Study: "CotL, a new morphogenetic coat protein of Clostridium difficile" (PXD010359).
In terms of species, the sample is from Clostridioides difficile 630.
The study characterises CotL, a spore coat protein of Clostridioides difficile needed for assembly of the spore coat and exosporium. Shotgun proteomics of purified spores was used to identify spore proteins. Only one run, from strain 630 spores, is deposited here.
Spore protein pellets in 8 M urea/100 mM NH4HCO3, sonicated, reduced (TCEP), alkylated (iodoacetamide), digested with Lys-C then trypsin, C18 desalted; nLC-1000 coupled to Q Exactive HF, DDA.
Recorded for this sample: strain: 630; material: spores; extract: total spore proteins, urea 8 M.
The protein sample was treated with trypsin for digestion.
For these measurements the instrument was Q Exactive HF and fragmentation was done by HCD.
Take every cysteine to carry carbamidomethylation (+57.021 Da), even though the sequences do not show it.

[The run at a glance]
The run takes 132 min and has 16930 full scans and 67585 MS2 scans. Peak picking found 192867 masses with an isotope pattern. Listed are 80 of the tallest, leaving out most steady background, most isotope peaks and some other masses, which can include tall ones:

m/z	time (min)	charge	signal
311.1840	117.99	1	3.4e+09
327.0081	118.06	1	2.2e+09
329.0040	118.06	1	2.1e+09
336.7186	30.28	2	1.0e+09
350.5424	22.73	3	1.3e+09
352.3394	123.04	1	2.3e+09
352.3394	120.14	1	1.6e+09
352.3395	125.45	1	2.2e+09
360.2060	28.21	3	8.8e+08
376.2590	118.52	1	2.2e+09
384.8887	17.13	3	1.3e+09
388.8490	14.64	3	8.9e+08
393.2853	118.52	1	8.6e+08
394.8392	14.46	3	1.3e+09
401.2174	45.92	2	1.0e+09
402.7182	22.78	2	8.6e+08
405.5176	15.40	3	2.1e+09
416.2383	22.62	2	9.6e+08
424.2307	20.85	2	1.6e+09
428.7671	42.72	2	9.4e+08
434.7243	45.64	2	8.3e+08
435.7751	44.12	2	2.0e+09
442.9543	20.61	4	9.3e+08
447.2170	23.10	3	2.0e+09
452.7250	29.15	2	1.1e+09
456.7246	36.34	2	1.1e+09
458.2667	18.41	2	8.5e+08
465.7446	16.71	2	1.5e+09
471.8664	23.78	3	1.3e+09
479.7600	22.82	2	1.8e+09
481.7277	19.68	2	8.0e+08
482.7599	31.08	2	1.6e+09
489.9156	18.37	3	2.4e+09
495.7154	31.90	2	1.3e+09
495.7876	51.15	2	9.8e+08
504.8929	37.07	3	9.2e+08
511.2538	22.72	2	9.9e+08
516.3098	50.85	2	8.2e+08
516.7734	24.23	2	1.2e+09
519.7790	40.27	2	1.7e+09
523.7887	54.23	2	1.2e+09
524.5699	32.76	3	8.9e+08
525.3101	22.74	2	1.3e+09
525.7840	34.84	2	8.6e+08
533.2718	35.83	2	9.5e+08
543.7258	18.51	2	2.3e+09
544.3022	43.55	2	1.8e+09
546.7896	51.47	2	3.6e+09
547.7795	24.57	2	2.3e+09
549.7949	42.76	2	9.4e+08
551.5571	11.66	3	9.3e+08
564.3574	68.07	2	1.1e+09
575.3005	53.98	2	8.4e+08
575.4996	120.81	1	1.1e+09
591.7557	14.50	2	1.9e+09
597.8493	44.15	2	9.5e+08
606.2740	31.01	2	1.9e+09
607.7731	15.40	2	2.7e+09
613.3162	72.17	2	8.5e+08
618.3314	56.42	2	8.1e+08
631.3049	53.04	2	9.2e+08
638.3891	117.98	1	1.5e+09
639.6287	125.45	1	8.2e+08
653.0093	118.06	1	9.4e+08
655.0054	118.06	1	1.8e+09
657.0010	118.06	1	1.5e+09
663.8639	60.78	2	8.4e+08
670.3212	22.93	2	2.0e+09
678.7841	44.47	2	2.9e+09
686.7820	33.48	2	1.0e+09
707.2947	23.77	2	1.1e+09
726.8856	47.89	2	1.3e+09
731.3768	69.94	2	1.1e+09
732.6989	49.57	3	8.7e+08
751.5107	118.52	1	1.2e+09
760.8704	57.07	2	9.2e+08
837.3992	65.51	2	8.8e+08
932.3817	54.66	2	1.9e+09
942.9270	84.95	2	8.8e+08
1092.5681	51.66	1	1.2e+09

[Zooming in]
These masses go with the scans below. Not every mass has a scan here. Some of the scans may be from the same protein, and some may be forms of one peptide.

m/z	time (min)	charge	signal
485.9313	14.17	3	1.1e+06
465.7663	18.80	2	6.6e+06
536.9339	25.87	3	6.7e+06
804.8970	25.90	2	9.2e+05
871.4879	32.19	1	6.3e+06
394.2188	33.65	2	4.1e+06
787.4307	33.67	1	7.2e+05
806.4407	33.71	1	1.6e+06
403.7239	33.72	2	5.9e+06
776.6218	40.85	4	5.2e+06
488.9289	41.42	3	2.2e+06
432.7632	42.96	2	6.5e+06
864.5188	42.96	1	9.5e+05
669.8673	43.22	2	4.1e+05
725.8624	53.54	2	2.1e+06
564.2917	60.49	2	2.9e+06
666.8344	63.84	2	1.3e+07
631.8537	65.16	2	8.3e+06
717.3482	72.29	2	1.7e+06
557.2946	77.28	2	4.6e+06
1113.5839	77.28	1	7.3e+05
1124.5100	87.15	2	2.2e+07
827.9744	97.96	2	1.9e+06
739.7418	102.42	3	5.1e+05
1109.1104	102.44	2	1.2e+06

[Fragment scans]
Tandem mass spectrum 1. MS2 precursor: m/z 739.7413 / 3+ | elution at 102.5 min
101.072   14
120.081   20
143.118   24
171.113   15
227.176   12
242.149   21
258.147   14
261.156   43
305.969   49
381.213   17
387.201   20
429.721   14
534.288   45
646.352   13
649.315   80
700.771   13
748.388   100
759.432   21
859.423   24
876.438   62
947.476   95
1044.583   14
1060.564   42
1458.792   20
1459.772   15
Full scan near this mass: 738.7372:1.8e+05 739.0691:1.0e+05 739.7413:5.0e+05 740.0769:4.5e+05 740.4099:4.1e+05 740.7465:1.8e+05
Peptide matches:
* GISFIQIPTSLLAQVDSSVGGK [99%]
Assigned peaks:
- y8, 748.388
- y10, 947.476
- y7, 649.315
- y9, 876.438
- y6, 534.288
- y3, 261.156
- y11, 1060.564
- a2, 143.118
- y9-NH3, 859.423
- b7, 759.432
- int(IQ), 242.149
- b4-H2O, 387.201
- imm(F), 120.081
- y15, 1458.792
- b2, 171.113
- b3, 258.147
- imm(Q), 101.072
- b10, 1044.583
- y9-H2O^2+, 429.721
- b6, 646.352
- int(LL), 227.176

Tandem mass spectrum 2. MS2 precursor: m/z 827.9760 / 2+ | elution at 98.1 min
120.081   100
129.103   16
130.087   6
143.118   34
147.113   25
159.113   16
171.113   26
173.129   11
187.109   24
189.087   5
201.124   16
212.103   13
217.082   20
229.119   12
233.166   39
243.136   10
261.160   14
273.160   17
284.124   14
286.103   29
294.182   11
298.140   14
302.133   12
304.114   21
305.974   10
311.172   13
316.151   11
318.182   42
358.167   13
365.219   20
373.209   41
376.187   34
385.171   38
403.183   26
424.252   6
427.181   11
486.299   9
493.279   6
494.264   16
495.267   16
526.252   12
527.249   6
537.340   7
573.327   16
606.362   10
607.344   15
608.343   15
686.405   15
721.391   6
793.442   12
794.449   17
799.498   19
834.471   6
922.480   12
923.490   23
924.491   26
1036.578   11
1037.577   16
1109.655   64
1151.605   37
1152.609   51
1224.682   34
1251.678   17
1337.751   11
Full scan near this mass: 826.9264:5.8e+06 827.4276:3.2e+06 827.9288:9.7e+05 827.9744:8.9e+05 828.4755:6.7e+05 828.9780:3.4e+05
Peptide matches:
* AVFIDPNVLLSLPEK [99%]
Assigned peaks:
- imm(F), 120.081
- y10, 1109.655
- b3, 318.182
- y3, 373.209
- a2, 143.118
- int(FID), 376.187
- y11, 1224.682
- b2, 171.113
- y1, 147.113
- y7, 799.498
- y5, 573.327
- y1-H2O, 129.103
- y6, 686.405
- int(PNV), 311.172
- y12, 1337.751
- y4, 486.299
- int(PNVLL), 537.340
- y1-NH3, 130.087
Further peaks fit a co-eluting peptide: VSDTVDIESVLEAFK/2 at m/z 826.43, with b2 187.109, y2 294.182, b3 302.133, y3 365.219, b4 403.183, y4 494.264, y5 607.344, y7 793.442

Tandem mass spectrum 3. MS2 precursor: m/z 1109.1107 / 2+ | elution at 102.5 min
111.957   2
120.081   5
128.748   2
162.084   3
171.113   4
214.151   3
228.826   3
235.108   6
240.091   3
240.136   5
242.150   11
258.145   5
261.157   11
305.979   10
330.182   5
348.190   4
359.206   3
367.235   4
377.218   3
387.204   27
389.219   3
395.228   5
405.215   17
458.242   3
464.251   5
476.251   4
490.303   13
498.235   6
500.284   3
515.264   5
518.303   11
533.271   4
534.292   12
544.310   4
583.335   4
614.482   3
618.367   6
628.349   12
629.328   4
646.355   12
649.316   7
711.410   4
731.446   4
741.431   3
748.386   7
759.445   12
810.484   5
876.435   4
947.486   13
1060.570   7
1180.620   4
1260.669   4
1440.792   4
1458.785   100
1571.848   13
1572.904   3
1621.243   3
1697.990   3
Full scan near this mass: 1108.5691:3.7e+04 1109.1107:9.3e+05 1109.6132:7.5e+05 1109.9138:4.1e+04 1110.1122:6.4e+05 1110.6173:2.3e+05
Same neutral mass as scan 1, at another charge and at about the same time. The peaks in common include scan 1's y3, y6, y7, y8, y9, y10, y11 and y15.
Peptide matches:
* GISFIQIPTSLLAQVDSSVGGK [99%]
Assigned peaks:
- y15, 1458.785
- b4-H2O, 387.204
- b4, 405.215
- y10, 947.486
- a5, 490.303
- y16, 1571.848
- b6, 646.355
- y6, 534.292
- b6-H2O, 628.349
- b7, 759.445
- y3, 261.157
- int(IQ), 242.150
- b5, 518.303
- y8, 748.386
- y11, 1060.570
- y7, 649.316
- a6, 618.367
- int(SF), 235.108
- int(ISF-H2O), 330.182
- b3-H2O, 240.136
- b3, 258.145
- imm(F), 120.081
- int(SFIQ), 476.251
- a7, 731.446
- b2, 171.113
- y13, 1260.669
- y15-H2O, 1440.792
- int(ISF), 348.190
- b6-NH3, 629.328
- y9, 876.435
- a4, 377.218
- b7-H2O, 741.431
- int(FIQ), 389.219
- b5-H2O, 500.284

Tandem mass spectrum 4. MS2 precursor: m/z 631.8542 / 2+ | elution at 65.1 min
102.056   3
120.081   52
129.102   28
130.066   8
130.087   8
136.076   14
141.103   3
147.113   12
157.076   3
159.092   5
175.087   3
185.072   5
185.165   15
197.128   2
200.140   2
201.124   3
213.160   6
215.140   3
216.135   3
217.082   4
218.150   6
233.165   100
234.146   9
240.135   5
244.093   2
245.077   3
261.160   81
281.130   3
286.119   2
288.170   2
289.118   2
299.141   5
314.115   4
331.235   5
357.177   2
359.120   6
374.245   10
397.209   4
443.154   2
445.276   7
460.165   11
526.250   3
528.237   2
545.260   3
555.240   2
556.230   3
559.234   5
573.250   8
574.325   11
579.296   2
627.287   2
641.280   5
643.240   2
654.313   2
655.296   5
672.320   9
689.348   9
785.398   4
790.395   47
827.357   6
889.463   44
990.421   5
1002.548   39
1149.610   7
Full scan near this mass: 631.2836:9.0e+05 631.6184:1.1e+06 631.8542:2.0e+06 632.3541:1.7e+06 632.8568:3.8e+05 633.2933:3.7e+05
Peptide matches:
* IFIVTDENIAK [99%]
Assigned peaks:
- a2, 233.165
- b2, 261.160
- imm(F), 120.081
- y7, 790.395
- y8, 889.463
- y9, 1002.548
- y1-H2O, 129.102
- int(IV-CO), 185.165
- y1, 147.113
- y5, 574.325
- int(TDEN), 460.165
- b3, 374.245
- y6-NH3, 672.320
- y6, 689.348
- y1-NH3, 130.087
- y4, 445.276
- y10, 1149.610
- y2, 218.150
- int(IV), 213.160
- int(DEN), 359.120
- y3, 331.235
- int(TD), 217.082
- int(DE), 245.077
- imm(E), 102.056
- y2-NH3, 201.124
- int(EN), 244.093
- y2-H2O, 200.140
- int(ENI), 357.177

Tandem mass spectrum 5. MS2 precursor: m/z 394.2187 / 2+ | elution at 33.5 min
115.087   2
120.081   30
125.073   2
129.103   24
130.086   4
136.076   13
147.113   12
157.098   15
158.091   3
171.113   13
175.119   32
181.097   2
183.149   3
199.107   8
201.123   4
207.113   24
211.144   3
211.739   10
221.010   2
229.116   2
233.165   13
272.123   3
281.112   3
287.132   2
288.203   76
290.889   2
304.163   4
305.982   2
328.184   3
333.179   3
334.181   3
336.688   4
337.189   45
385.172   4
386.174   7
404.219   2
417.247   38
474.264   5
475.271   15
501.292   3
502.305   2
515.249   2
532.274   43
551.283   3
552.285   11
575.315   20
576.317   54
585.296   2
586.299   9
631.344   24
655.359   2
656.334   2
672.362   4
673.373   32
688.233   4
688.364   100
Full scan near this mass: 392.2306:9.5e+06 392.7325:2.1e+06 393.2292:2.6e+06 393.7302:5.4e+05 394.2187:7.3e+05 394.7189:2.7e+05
Peptide matches:
* VGVDLER [99%]
Assigned peaks:
- y6, 688.364
- y4, 532.274
- y3, 417.247
- y1, 175.119
- a2, 129.103
- y5, 631.344
- b2, 157.098
- y2, 304.163
- int(GVD), 272.123
- y1-NH3, 158.091
- y4-NH3, 515.249
- y2-NH3, 287.132

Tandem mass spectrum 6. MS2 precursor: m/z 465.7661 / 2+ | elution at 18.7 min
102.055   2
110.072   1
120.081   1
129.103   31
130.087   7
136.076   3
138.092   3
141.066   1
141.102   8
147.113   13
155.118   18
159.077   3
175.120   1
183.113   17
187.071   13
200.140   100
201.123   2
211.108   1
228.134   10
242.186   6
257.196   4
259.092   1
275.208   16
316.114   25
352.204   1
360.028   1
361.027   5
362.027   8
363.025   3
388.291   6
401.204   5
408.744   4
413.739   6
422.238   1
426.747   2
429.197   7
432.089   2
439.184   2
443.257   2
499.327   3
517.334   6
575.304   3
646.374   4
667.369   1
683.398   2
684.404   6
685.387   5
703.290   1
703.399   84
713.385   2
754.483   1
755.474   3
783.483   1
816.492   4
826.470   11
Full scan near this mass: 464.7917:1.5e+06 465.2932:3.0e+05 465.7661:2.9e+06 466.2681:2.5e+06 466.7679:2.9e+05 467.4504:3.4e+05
Peptide matches:
* NIGEEIKK [99%]
Assigned peaks:
- a2, 200.140
- y6, 703.399
- y1-H2O, 129.103
- int(GEE), 316.114
- y2, 275.208
- int(GE), 187.071
- y1, 147.113
- b2, 228.134
- int(IGEE), 429.197
- y1-NH3, 130.087
- y4, 517.334
- int(IK), 242.186
- y3, 388.291
- y6-H2O, 685.387
- y2-H2O, 257.196
- y7^2+, 408.744
- y5, 646.374
- int(GE-CO), 159.077
- y4-H2O, 499.327
- imm(E), 102.055
- y6^2+, 352.204
- b2-NH3, 211.108
- int(EE), 259.092

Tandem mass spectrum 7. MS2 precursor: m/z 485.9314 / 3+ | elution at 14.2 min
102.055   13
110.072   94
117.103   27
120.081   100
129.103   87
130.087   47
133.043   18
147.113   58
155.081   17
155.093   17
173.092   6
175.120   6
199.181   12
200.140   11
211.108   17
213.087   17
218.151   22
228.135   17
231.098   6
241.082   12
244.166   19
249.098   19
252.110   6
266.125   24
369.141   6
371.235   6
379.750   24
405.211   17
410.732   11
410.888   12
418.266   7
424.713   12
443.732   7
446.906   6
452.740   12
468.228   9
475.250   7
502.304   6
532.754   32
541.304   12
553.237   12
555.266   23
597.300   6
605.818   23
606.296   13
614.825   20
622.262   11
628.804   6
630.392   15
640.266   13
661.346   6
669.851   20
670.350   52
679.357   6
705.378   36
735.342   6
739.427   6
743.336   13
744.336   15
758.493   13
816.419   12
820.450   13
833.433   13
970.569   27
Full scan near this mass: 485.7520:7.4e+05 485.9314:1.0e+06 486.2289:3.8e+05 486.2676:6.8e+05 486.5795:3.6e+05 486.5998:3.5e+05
Peptide matches:
* VQEEPDKKQNIK [99%]
Assigned peaks:
- y1-H2O, 129.103
- y1, 147.113
- y11-NH3^2+, 670.350
- y1-NH3, 130.087
- y8, 970.569
- y6^2+, 379.750
- y10-H2O^2+, 605.818
- y11-H2O^2+, 669.851
- y10^2+, 614.825
- b2-NH3, 211.108
- b2, 228.135
- y5, 630.392
- y6, 758.493
- imm(E), 102.055
- y9-H2O^2+, 541.304
- a2, 200.140
- y4, 502.304
- y6-NH3^2+, 371.235

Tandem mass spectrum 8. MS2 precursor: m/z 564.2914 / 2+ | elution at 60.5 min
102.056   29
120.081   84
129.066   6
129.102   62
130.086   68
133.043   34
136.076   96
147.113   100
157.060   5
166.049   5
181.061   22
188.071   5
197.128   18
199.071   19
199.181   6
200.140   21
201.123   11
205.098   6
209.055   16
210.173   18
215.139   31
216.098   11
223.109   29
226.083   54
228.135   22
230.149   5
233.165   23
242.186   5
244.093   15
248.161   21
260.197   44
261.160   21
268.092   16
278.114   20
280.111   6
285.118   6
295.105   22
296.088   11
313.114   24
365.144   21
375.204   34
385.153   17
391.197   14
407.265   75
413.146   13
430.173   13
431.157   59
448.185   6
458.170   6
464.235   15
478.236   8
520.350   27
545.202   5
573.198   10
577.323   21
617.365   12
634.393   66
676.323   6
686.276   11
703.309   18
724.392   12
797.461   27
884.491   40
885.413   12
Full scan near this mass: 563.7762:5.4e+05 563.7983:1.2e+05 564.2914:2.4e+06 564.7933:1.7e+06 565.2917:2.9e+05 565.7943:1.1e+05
Peptide matches:
* ENSYNIFIK [99%]
Assigned peaks:
- y1, 147.113
- imm(Y), 136.076
- imm(F), 120.081
- y3, 407.265
- y1-NH3, 130.086
- y5, 634.393
- y1-H2O, 129.102
- b2-H2O, 226.083
- y2, 260.197
- y7, 884.491
- int(NIF), 375.204
- a1, 102.056
- y6, 797.461
- y4, 520.350
- b3-H2O, 313.114
- int(IF-CO), 233.165
- int(NI), 228.135
- int(IF), 261.160
- int(NI-CO), 200.140
- int(NSY), 365.144
- int(YN), 278.114
- b6-H2O, 703.309
- b2, 244.093
- int(YNI), 391.197
- y5-NH3, 617.365
- a2, 216.098
- y2-H2O, 242.186

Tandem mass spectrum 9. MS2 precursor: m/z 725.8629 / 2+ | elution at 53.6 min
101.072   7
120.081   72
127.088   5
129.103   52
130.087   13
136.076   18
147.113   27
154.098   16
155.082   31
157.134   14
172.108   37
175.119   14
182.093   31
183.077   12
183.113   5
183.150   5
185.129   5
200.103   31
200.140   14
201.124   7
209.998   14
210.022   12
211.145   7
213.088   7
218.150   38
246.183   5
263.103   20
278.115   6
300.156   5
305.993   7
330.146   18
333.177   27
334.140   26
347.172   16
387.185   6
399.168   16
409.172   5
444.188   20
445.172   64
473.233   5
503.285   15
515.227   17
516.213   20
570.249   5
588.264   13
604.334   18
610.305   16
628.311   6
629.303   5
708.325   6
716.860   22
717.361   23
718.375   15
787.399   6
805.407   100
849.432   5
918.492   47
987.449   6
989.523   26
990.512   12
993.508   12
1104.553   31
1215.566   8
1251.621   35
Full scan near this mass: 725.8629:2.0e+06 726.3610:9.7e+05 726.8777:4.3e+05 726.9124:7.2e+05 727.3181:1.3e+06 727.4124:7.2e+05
Peptide matches:
* QAFDAISNTGIDAK [99%]
Assigned peaks:
- y8, 805.407
- imm(F), 120.081
- b4-NH3, 445.172
- y1-H2O, 129.103
- y9, 918.492
- y2, 218.150
- a2, 172.108
- y12, 1251.621
- b2-H2O, 182.093
- b2, 200.103
- y11, 1104.553
- y3, 333.177
- y1, 147.113
- y10, 989.523
- int(AFD), 334.140
- precursor-NH3^2+, 717.361
- precursor-H2O^2+, 716.860
- b5-NH3, 516.213
- b4-H2O, 444.188
- int(FD), 263.103
- b3-NH3, 330.146
- y6, 604.334
- b5-H2O, 515.227
- b3, 347.172
- y5, 503.285
- y7, 718.375
- int(AI-CO), 157.134
- y2-H2O, 200.140
- y1-NH3, 130.087
- b2-NH3, 183.077
- b12-H2O, 1215.566
- a1, 101.072
- y2-NH3, 201.124
- y8-H2O, 787.399
- b6-H2O, 628.311
- b10-H2O, 987.449
- int(DAIS), 387.185
- int(AI), 185.129
- b6-NH3, 629.303
- int(DAI), 300.156

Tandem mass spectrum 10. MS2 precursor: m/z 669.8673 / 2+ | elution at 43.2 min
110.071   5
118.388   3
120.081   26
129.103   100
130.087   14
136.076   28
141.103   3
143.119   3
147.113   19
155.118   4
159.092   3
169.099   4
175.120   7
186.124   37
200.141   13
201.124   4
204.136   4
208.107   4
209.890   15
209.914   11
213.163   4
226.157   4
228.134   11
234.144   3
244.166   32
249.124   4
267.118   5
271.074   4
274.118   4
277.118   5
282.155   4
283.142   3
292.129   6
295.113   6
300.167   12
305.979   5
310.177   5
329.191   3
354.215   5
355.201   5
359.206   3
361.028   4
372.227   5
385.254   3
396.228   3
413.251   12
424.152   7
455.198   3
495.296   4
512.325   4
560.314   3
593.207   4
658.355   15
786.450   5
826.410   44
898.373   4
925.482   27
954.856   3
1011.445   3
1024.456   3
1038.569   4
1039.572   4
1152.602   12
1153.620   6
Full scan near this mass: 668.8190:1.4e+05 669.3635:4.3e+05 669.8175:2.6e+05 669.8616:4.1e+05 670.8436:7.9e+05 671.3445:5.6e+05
Peptide matches:
* GKNLVGSFYQPK as its M+1 isotope [99%]
Assigned peaks:
- y1-H2O, 129.103
- y7, 826.410
- b2, 186.124
- y2, 244.166
- imm(Y), 136.076
- y8, 925.482
- imm(F), 120.081
- y1, 147.113
- y1-NH3, 130.087
- int(NL-CO), 200.141
- b3, 300.167
- y10, 1152.602
- b4, 413.251
- int(NL), 228.134
- int(YQ), 292.129
- y3-NH3, 355.201
- y3, 372.227
- y3-H2O, 354.215
- b3-H2O, 282.155
- y2-H2O, 226.157
- y9 iso1, 1039.572
- y9, 1038.569
- b2-NH3, 169.099
- b5-NH3, 495.296
- a4, 385.254
- b3-NH3, 283.142
- b4-NH3, 396.228

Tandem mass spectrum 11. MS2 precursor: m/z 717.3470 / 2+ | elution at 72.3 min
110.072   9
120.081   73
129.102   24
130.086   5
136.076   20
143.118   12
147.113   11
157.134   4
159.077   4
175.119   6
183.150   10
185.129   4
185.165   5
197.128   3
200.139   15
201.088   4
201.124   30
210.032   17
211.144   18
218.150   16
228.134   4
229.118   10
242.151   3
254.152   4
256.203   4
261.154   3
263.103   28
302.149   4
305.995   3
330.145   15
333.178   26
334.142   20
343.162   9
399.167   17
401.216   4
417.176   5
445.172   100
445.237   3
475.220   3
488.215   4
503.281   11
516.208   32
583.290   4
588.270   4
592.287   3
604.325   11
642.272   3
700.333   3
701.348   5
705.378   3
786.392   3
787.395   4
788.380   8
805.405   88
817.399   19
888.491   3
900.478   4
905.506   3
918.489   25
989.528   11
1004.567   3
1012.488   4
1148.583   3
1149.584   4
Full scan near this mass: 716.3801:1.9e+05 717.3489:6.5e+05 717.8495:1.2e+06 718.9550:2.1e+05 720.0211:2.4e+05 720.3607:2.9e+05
Compared with scan 9, the neutral mass is about 17.03 Da lighter. Shared peaks include that scan's y1, y2, y3, y5, y6, y8, y9 and y10. Moved by the same mass: scan 9's b3 to 330.145.
Peptide matches:
* [Gln->pyro-Glu]-QAFDAISNTGIDAK [99%]
Assigned peaks:
- b4, 445.172
- y8, 805.405
- imm(F), 120.081
- b5, 516.208
- y2-NH3, 201.124
- int(FD), 263.103
- y3, 333.178
- y9, 918.489
- y1-H2O, 129.102
- int(AFD), 334.142
- y2, 218.150
- b3, 330.145
- y2-H2O, 200.139
- y5, 503.281
- y1, 147.113
- y10, 989.528
- y6, 604.325
- int(ID), 229.118
- y8-NH3, 788.380
- a4, 417.176
- y1-NH3, 130.086
- y7-NH3, 701.348
- y8-H2O, 787.395
- int(AI-CO), 157.134
- a5, 488.215
- int(AI), 185.129
- a3, 302.149
- int(TG), 159.077
- y9-H2O, 900.478

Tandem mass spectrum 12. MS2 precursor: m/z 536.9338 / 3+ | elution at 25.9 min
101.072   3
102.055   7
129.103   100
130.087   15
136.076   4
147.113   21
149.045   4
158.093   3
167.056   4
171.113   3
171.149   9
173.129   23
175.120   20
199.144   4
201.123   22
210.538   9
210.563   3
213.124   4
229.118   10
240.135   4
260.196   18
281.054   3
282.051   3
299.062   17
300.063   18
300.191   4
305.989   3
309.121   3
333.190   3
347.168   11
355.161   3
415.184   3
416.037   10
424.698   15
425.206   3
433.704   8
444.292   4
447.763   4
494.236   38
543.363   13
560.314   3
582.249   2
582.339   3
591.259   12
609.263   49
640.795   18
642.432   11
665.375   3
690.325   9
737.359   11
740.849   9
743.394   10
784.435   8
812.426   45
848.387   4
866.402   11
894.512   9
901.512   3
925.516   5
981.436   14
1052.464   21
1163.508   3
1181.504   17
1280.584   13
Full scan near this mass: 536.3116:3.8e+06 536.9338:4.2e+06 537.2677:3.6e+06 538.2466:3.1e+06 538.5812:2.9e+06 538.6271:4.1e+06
Peptide matches:
* KTVVEADEKDFGDR [99%]
Assigned peaks:
- y5, 609.263
- y4, 494.236
- int(TV-CO), 173.129
- int(TV), 201.123
- y9, 1052.464
- y1, 175.120
- y11^2+, 640.795
- y10, 1181.504
- y7-H2O^2+, 424.698
- y8, 981.436
- y11, 1280.584
- y10^2+, 591.259
- y7, 866.402
- y3, 347.168
- y6, 737.359
- b7, 743.394
- int(VE), 229.118
- int(VV-CO), 171.149
- y13^2+, 740.849
- y12^2+, 690.325
- y7^2+, 433.704
- imm(E), 102.055
- y7-H2O, 848.387
- int(VV), 199.144
- b2-NH3, 213.124
- int(TVV), 300.191
- int(VEAD), 415.184
- y10-H2O, 1163.508
- y1-NH3, 158.093
- y10-H2O^2+, 582.249

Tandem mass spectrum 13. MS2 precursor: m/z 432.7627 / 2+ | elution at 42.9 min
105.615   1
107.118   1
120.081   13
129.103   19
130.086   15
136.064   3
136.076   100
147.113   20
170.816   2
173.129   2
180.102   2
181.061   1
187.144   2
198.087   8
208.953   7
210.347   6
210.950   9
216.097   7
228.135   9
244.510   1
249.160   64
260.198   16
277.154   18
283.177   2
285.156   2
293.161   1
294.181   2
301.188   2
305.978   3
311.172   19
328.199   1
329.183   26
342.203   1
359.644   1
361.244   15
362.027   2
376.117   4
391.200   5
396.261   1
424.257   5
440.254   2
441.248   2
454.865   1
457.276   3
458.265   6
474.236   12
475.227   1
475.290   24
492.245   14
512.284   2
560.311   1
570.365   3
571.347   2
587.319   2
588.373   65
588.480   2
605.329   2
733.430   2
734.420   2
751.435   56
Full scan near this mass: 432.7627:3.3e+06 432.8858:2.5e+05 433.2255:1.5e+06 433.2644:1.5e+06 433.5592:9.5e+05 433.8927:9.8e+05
Peptide matches:
* IYINTIK [99%]
Assigned peaks:
- imm(Y), 136.076
- y5, 588.373
- a2, 249.160
- y6, 751.435
- int(INT), 329.183
- y4, 475.290
- y1, 147.113
- int(INT-H2O), 311.172
- y1-H2O, 129.103
- b2, 277.154
- y2, 260.198
- y1-NH3, 130.086
- y3, 361.244
- int(YINT), 492.245
- int(IN), 228.135
- int(NT-H2O), 198.087
- int(NT), 216.097
- y4-NH3, 458.265
- precursor-NH3^2+, 424.257
- int(YIN), 391.200
- y4-H2O, 457.276
- y5-H2O, 570.365
- b5-H2O, 587.319
- y6-NH3, 734.420
- b5, 605.329
- y5-NH3, 571.347
- y6-H2O, 733.430

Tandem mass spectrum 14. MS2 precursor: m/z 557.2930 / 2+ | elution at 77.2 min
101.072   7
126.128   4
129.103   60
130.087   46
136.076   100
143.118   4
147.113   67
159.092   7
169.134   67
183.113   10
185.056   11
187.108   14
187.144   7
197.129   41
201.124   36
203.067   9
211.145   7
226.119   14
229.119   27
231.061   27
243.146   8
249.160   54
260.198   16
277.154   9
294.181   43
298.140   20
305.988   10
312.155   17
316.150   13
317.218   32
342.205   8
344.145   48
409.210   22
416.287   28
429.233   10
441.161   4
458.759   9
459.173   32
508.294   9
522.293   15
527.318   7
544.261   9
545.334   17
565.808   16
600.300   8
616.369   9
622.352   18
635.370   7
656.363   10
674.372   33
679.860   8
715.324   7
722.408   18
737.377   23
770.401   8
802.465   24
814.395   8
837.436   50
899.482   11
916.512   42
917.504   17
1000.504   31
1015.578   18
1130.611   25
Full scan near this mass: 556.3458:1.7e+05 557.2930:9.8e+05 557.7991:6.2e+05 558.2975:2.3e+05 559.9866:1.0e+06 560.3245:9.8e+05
Peptide matches:
* IYDSLLDFK [99%]
Assigned peaks:
- imm(Y), 136.076
- y1, 147.113
- y1-H2O, 129.103
- a2, 249.160
- y7, 837.436
- y1-NH3, 130.087
- y2, 294.181
- y8, 1000.504
- y3, 409.210
- int(DSL-H2O), 298.140
- y6, 722.408
- y4, 522.293
- int(DSL), 316.150
- int(DSLL), 429.233
- b2, 277.154
- int(LLD), 342.205
- y5, 635.370

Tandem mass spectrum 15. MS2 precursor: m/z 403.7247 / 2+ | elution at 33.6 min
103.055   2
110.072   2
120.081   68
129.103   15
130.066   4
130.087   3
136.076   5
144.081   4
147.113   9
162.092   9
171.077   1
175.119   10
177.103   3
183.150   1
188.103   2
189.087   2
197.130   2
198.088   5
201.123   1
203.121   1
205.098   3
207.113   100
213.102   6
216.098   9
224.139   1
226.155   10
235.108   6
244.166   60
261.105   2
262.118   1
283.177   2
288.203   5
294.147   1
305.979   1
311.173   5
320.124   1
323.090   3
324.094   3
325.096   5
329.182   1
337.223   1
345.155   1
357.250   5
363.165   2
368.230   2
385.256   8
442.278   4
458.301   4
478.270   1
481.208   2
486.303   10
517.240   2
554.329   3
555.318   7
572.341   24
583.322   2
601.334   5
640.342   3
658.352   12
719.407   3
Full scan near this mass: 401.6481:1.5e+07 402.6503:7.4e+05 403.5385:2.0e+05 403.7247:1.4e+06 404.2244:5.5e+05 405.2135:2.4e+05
Peptide matches:
* SFNTLPK [99%]
Assigned peaks:
- a2, 207.113
- imm(F), 120.081
- y2, 244.166
- y5, 572.341
- y1-H2O, 129.103
- y2-H2O, 226.155
- y1, 147.113
- int(NT), 216.098
- y5-NH3, 555.318
- b2, 235.108
- y3, 357.250
- int(NTL-H2O), 311.173
- int(NT-H2O), 198.088
- y4, 458.301
- y1-NH3, 130.087
- y5-H2O, 554.329
- y6, 719.407
- int(NT-CO), 188.103
- int(FNT), 363.165
- int(NTL), 329.182
- int(FN), 262.118
- int(FNT-H2O), 345.155

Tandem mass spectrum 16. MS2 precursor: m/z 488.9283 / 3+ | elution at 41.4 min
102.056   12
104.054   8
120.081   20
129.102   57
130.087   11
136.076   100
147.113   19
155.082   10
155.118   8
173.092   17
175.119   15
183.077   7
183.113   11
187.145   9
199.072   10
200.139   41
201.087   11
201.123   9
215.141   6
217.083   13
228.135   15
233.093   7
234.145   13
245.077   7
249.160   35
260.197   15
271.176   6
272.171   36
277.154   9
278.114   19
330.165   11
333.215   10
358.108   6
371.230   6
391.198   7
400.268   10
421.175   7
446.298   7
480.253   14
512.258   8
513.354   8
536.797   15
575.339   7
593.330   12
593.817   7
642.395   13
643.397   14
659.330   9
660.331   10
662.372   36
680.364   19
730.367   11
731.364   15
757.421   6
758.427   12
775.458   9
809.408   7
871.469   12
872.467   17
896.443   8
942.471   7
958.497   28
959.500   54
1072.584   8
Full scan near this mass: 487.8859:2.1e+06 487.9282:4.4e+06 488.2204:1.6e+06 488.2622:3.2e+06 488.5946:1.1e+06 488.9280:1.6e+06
Peptide matches:
* VKNNLSESGFEIK [90%]
Assigned peaks:
- y1-H2O, 129.102
- imm(F), 120.081
- y1, 147.113
- y6, 680.364
- y2, 260.197
- y5, 593.330
- imm(E), 102.056
- y1-NH3, 130.087
- y8, 896.443
- y7, 809.408
- y3-H2O, 371.230
Further peaks fit a co-eluting peptide: IYNLSNDEIKPR/3 at m/z 487.93, with y1 175.119, y2 272.171, b2 277.154, b3 391.198, y3 400.268, y4 513.354, y5 642.395, y6 757.421, y7 871.469, y8 958.497

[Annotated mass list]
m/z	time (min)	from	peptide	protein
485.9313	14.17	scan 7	VQEEPDKKQNIK	Stage 0 sporulation protein,DNA-binding protein Spo0J-like (Q181S5)
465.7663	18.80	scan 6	NIGEEIKK	aroB
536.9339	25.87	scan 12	KTVVEADEKDFGDR	aroB
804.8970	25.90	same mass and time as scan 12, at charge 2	KTVVEADEKDFGDR	aroB
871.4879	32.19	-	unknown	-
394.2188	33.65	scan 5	VGVDLER	aroB
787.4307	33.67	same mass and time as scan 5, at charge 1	VGVDLER	aroB
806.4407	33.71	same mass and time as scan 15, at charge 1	SFNTLPK	aroB
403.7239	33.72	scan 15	SFNTLPK	aroB
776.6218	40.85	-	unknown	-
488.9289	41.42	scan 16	VKNNLSESGFEIK	aroB
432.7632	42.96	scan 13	IYINTIK	Stage 0 sporulation protein,DNA-binding protein Spo0J-like (Q181S5)
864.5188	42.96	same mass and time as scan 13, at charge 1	IYINTIK	Stage 0 sporulation protein,DNA-binding protein Spo0J-like (Q181S5)
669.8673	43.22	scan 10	GKNLVGSFYQPK as its M+1 isotope	aroB
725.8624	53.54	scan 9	QAFDAISNTGIDAK	Stage 0 sporulation protein,DNA-binding protein Spo0J-like (Q181S5)
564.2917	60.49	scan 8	ENSYNIFIK	aroB
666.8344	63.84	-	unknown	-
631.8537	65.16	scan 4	IFIVTDENIAK	aroB
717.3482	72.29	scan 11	[Gln->pyro-Glu]-QAFDAISNTGIDAK	Stage 0 sporulation protein,DNA-binding protein Spo0J-like (Q181S5)
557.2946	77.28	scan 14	IYDSLLDFK	aroB
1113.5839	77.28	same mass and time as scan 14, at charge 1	IYDSLLDFK	aroB
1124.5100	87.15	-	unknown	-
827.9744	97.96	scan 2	AVFIDPNVLLSLPEK	aroB
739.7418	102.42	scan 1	GISFIQIPTSLLAQVDSSVGGK	aroB
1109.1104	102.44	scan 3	GISFIQIPTSLLAQVDSSVGGK	aroB

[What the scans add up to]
- Scans 1, 2, 3, 4, 5, 6, 8, 10, 12, 14, 15 and 16: 11 peptides of 3-dehydroquinate synthase (aroB, Q187E4). These scans cover residues 11-19, 25-32, 39-49, 55-67, 79-94, 123-178 and 227-240 of its 354 residues.
- Scans 7, 9, 11 and 13: 3 peptides of Stage 0 sporulation protein,DNA-binding protein Spo0J-like (CD630_36730, Q181S5). These scans cover residues 204-215 and 222-242 of its 261 residues.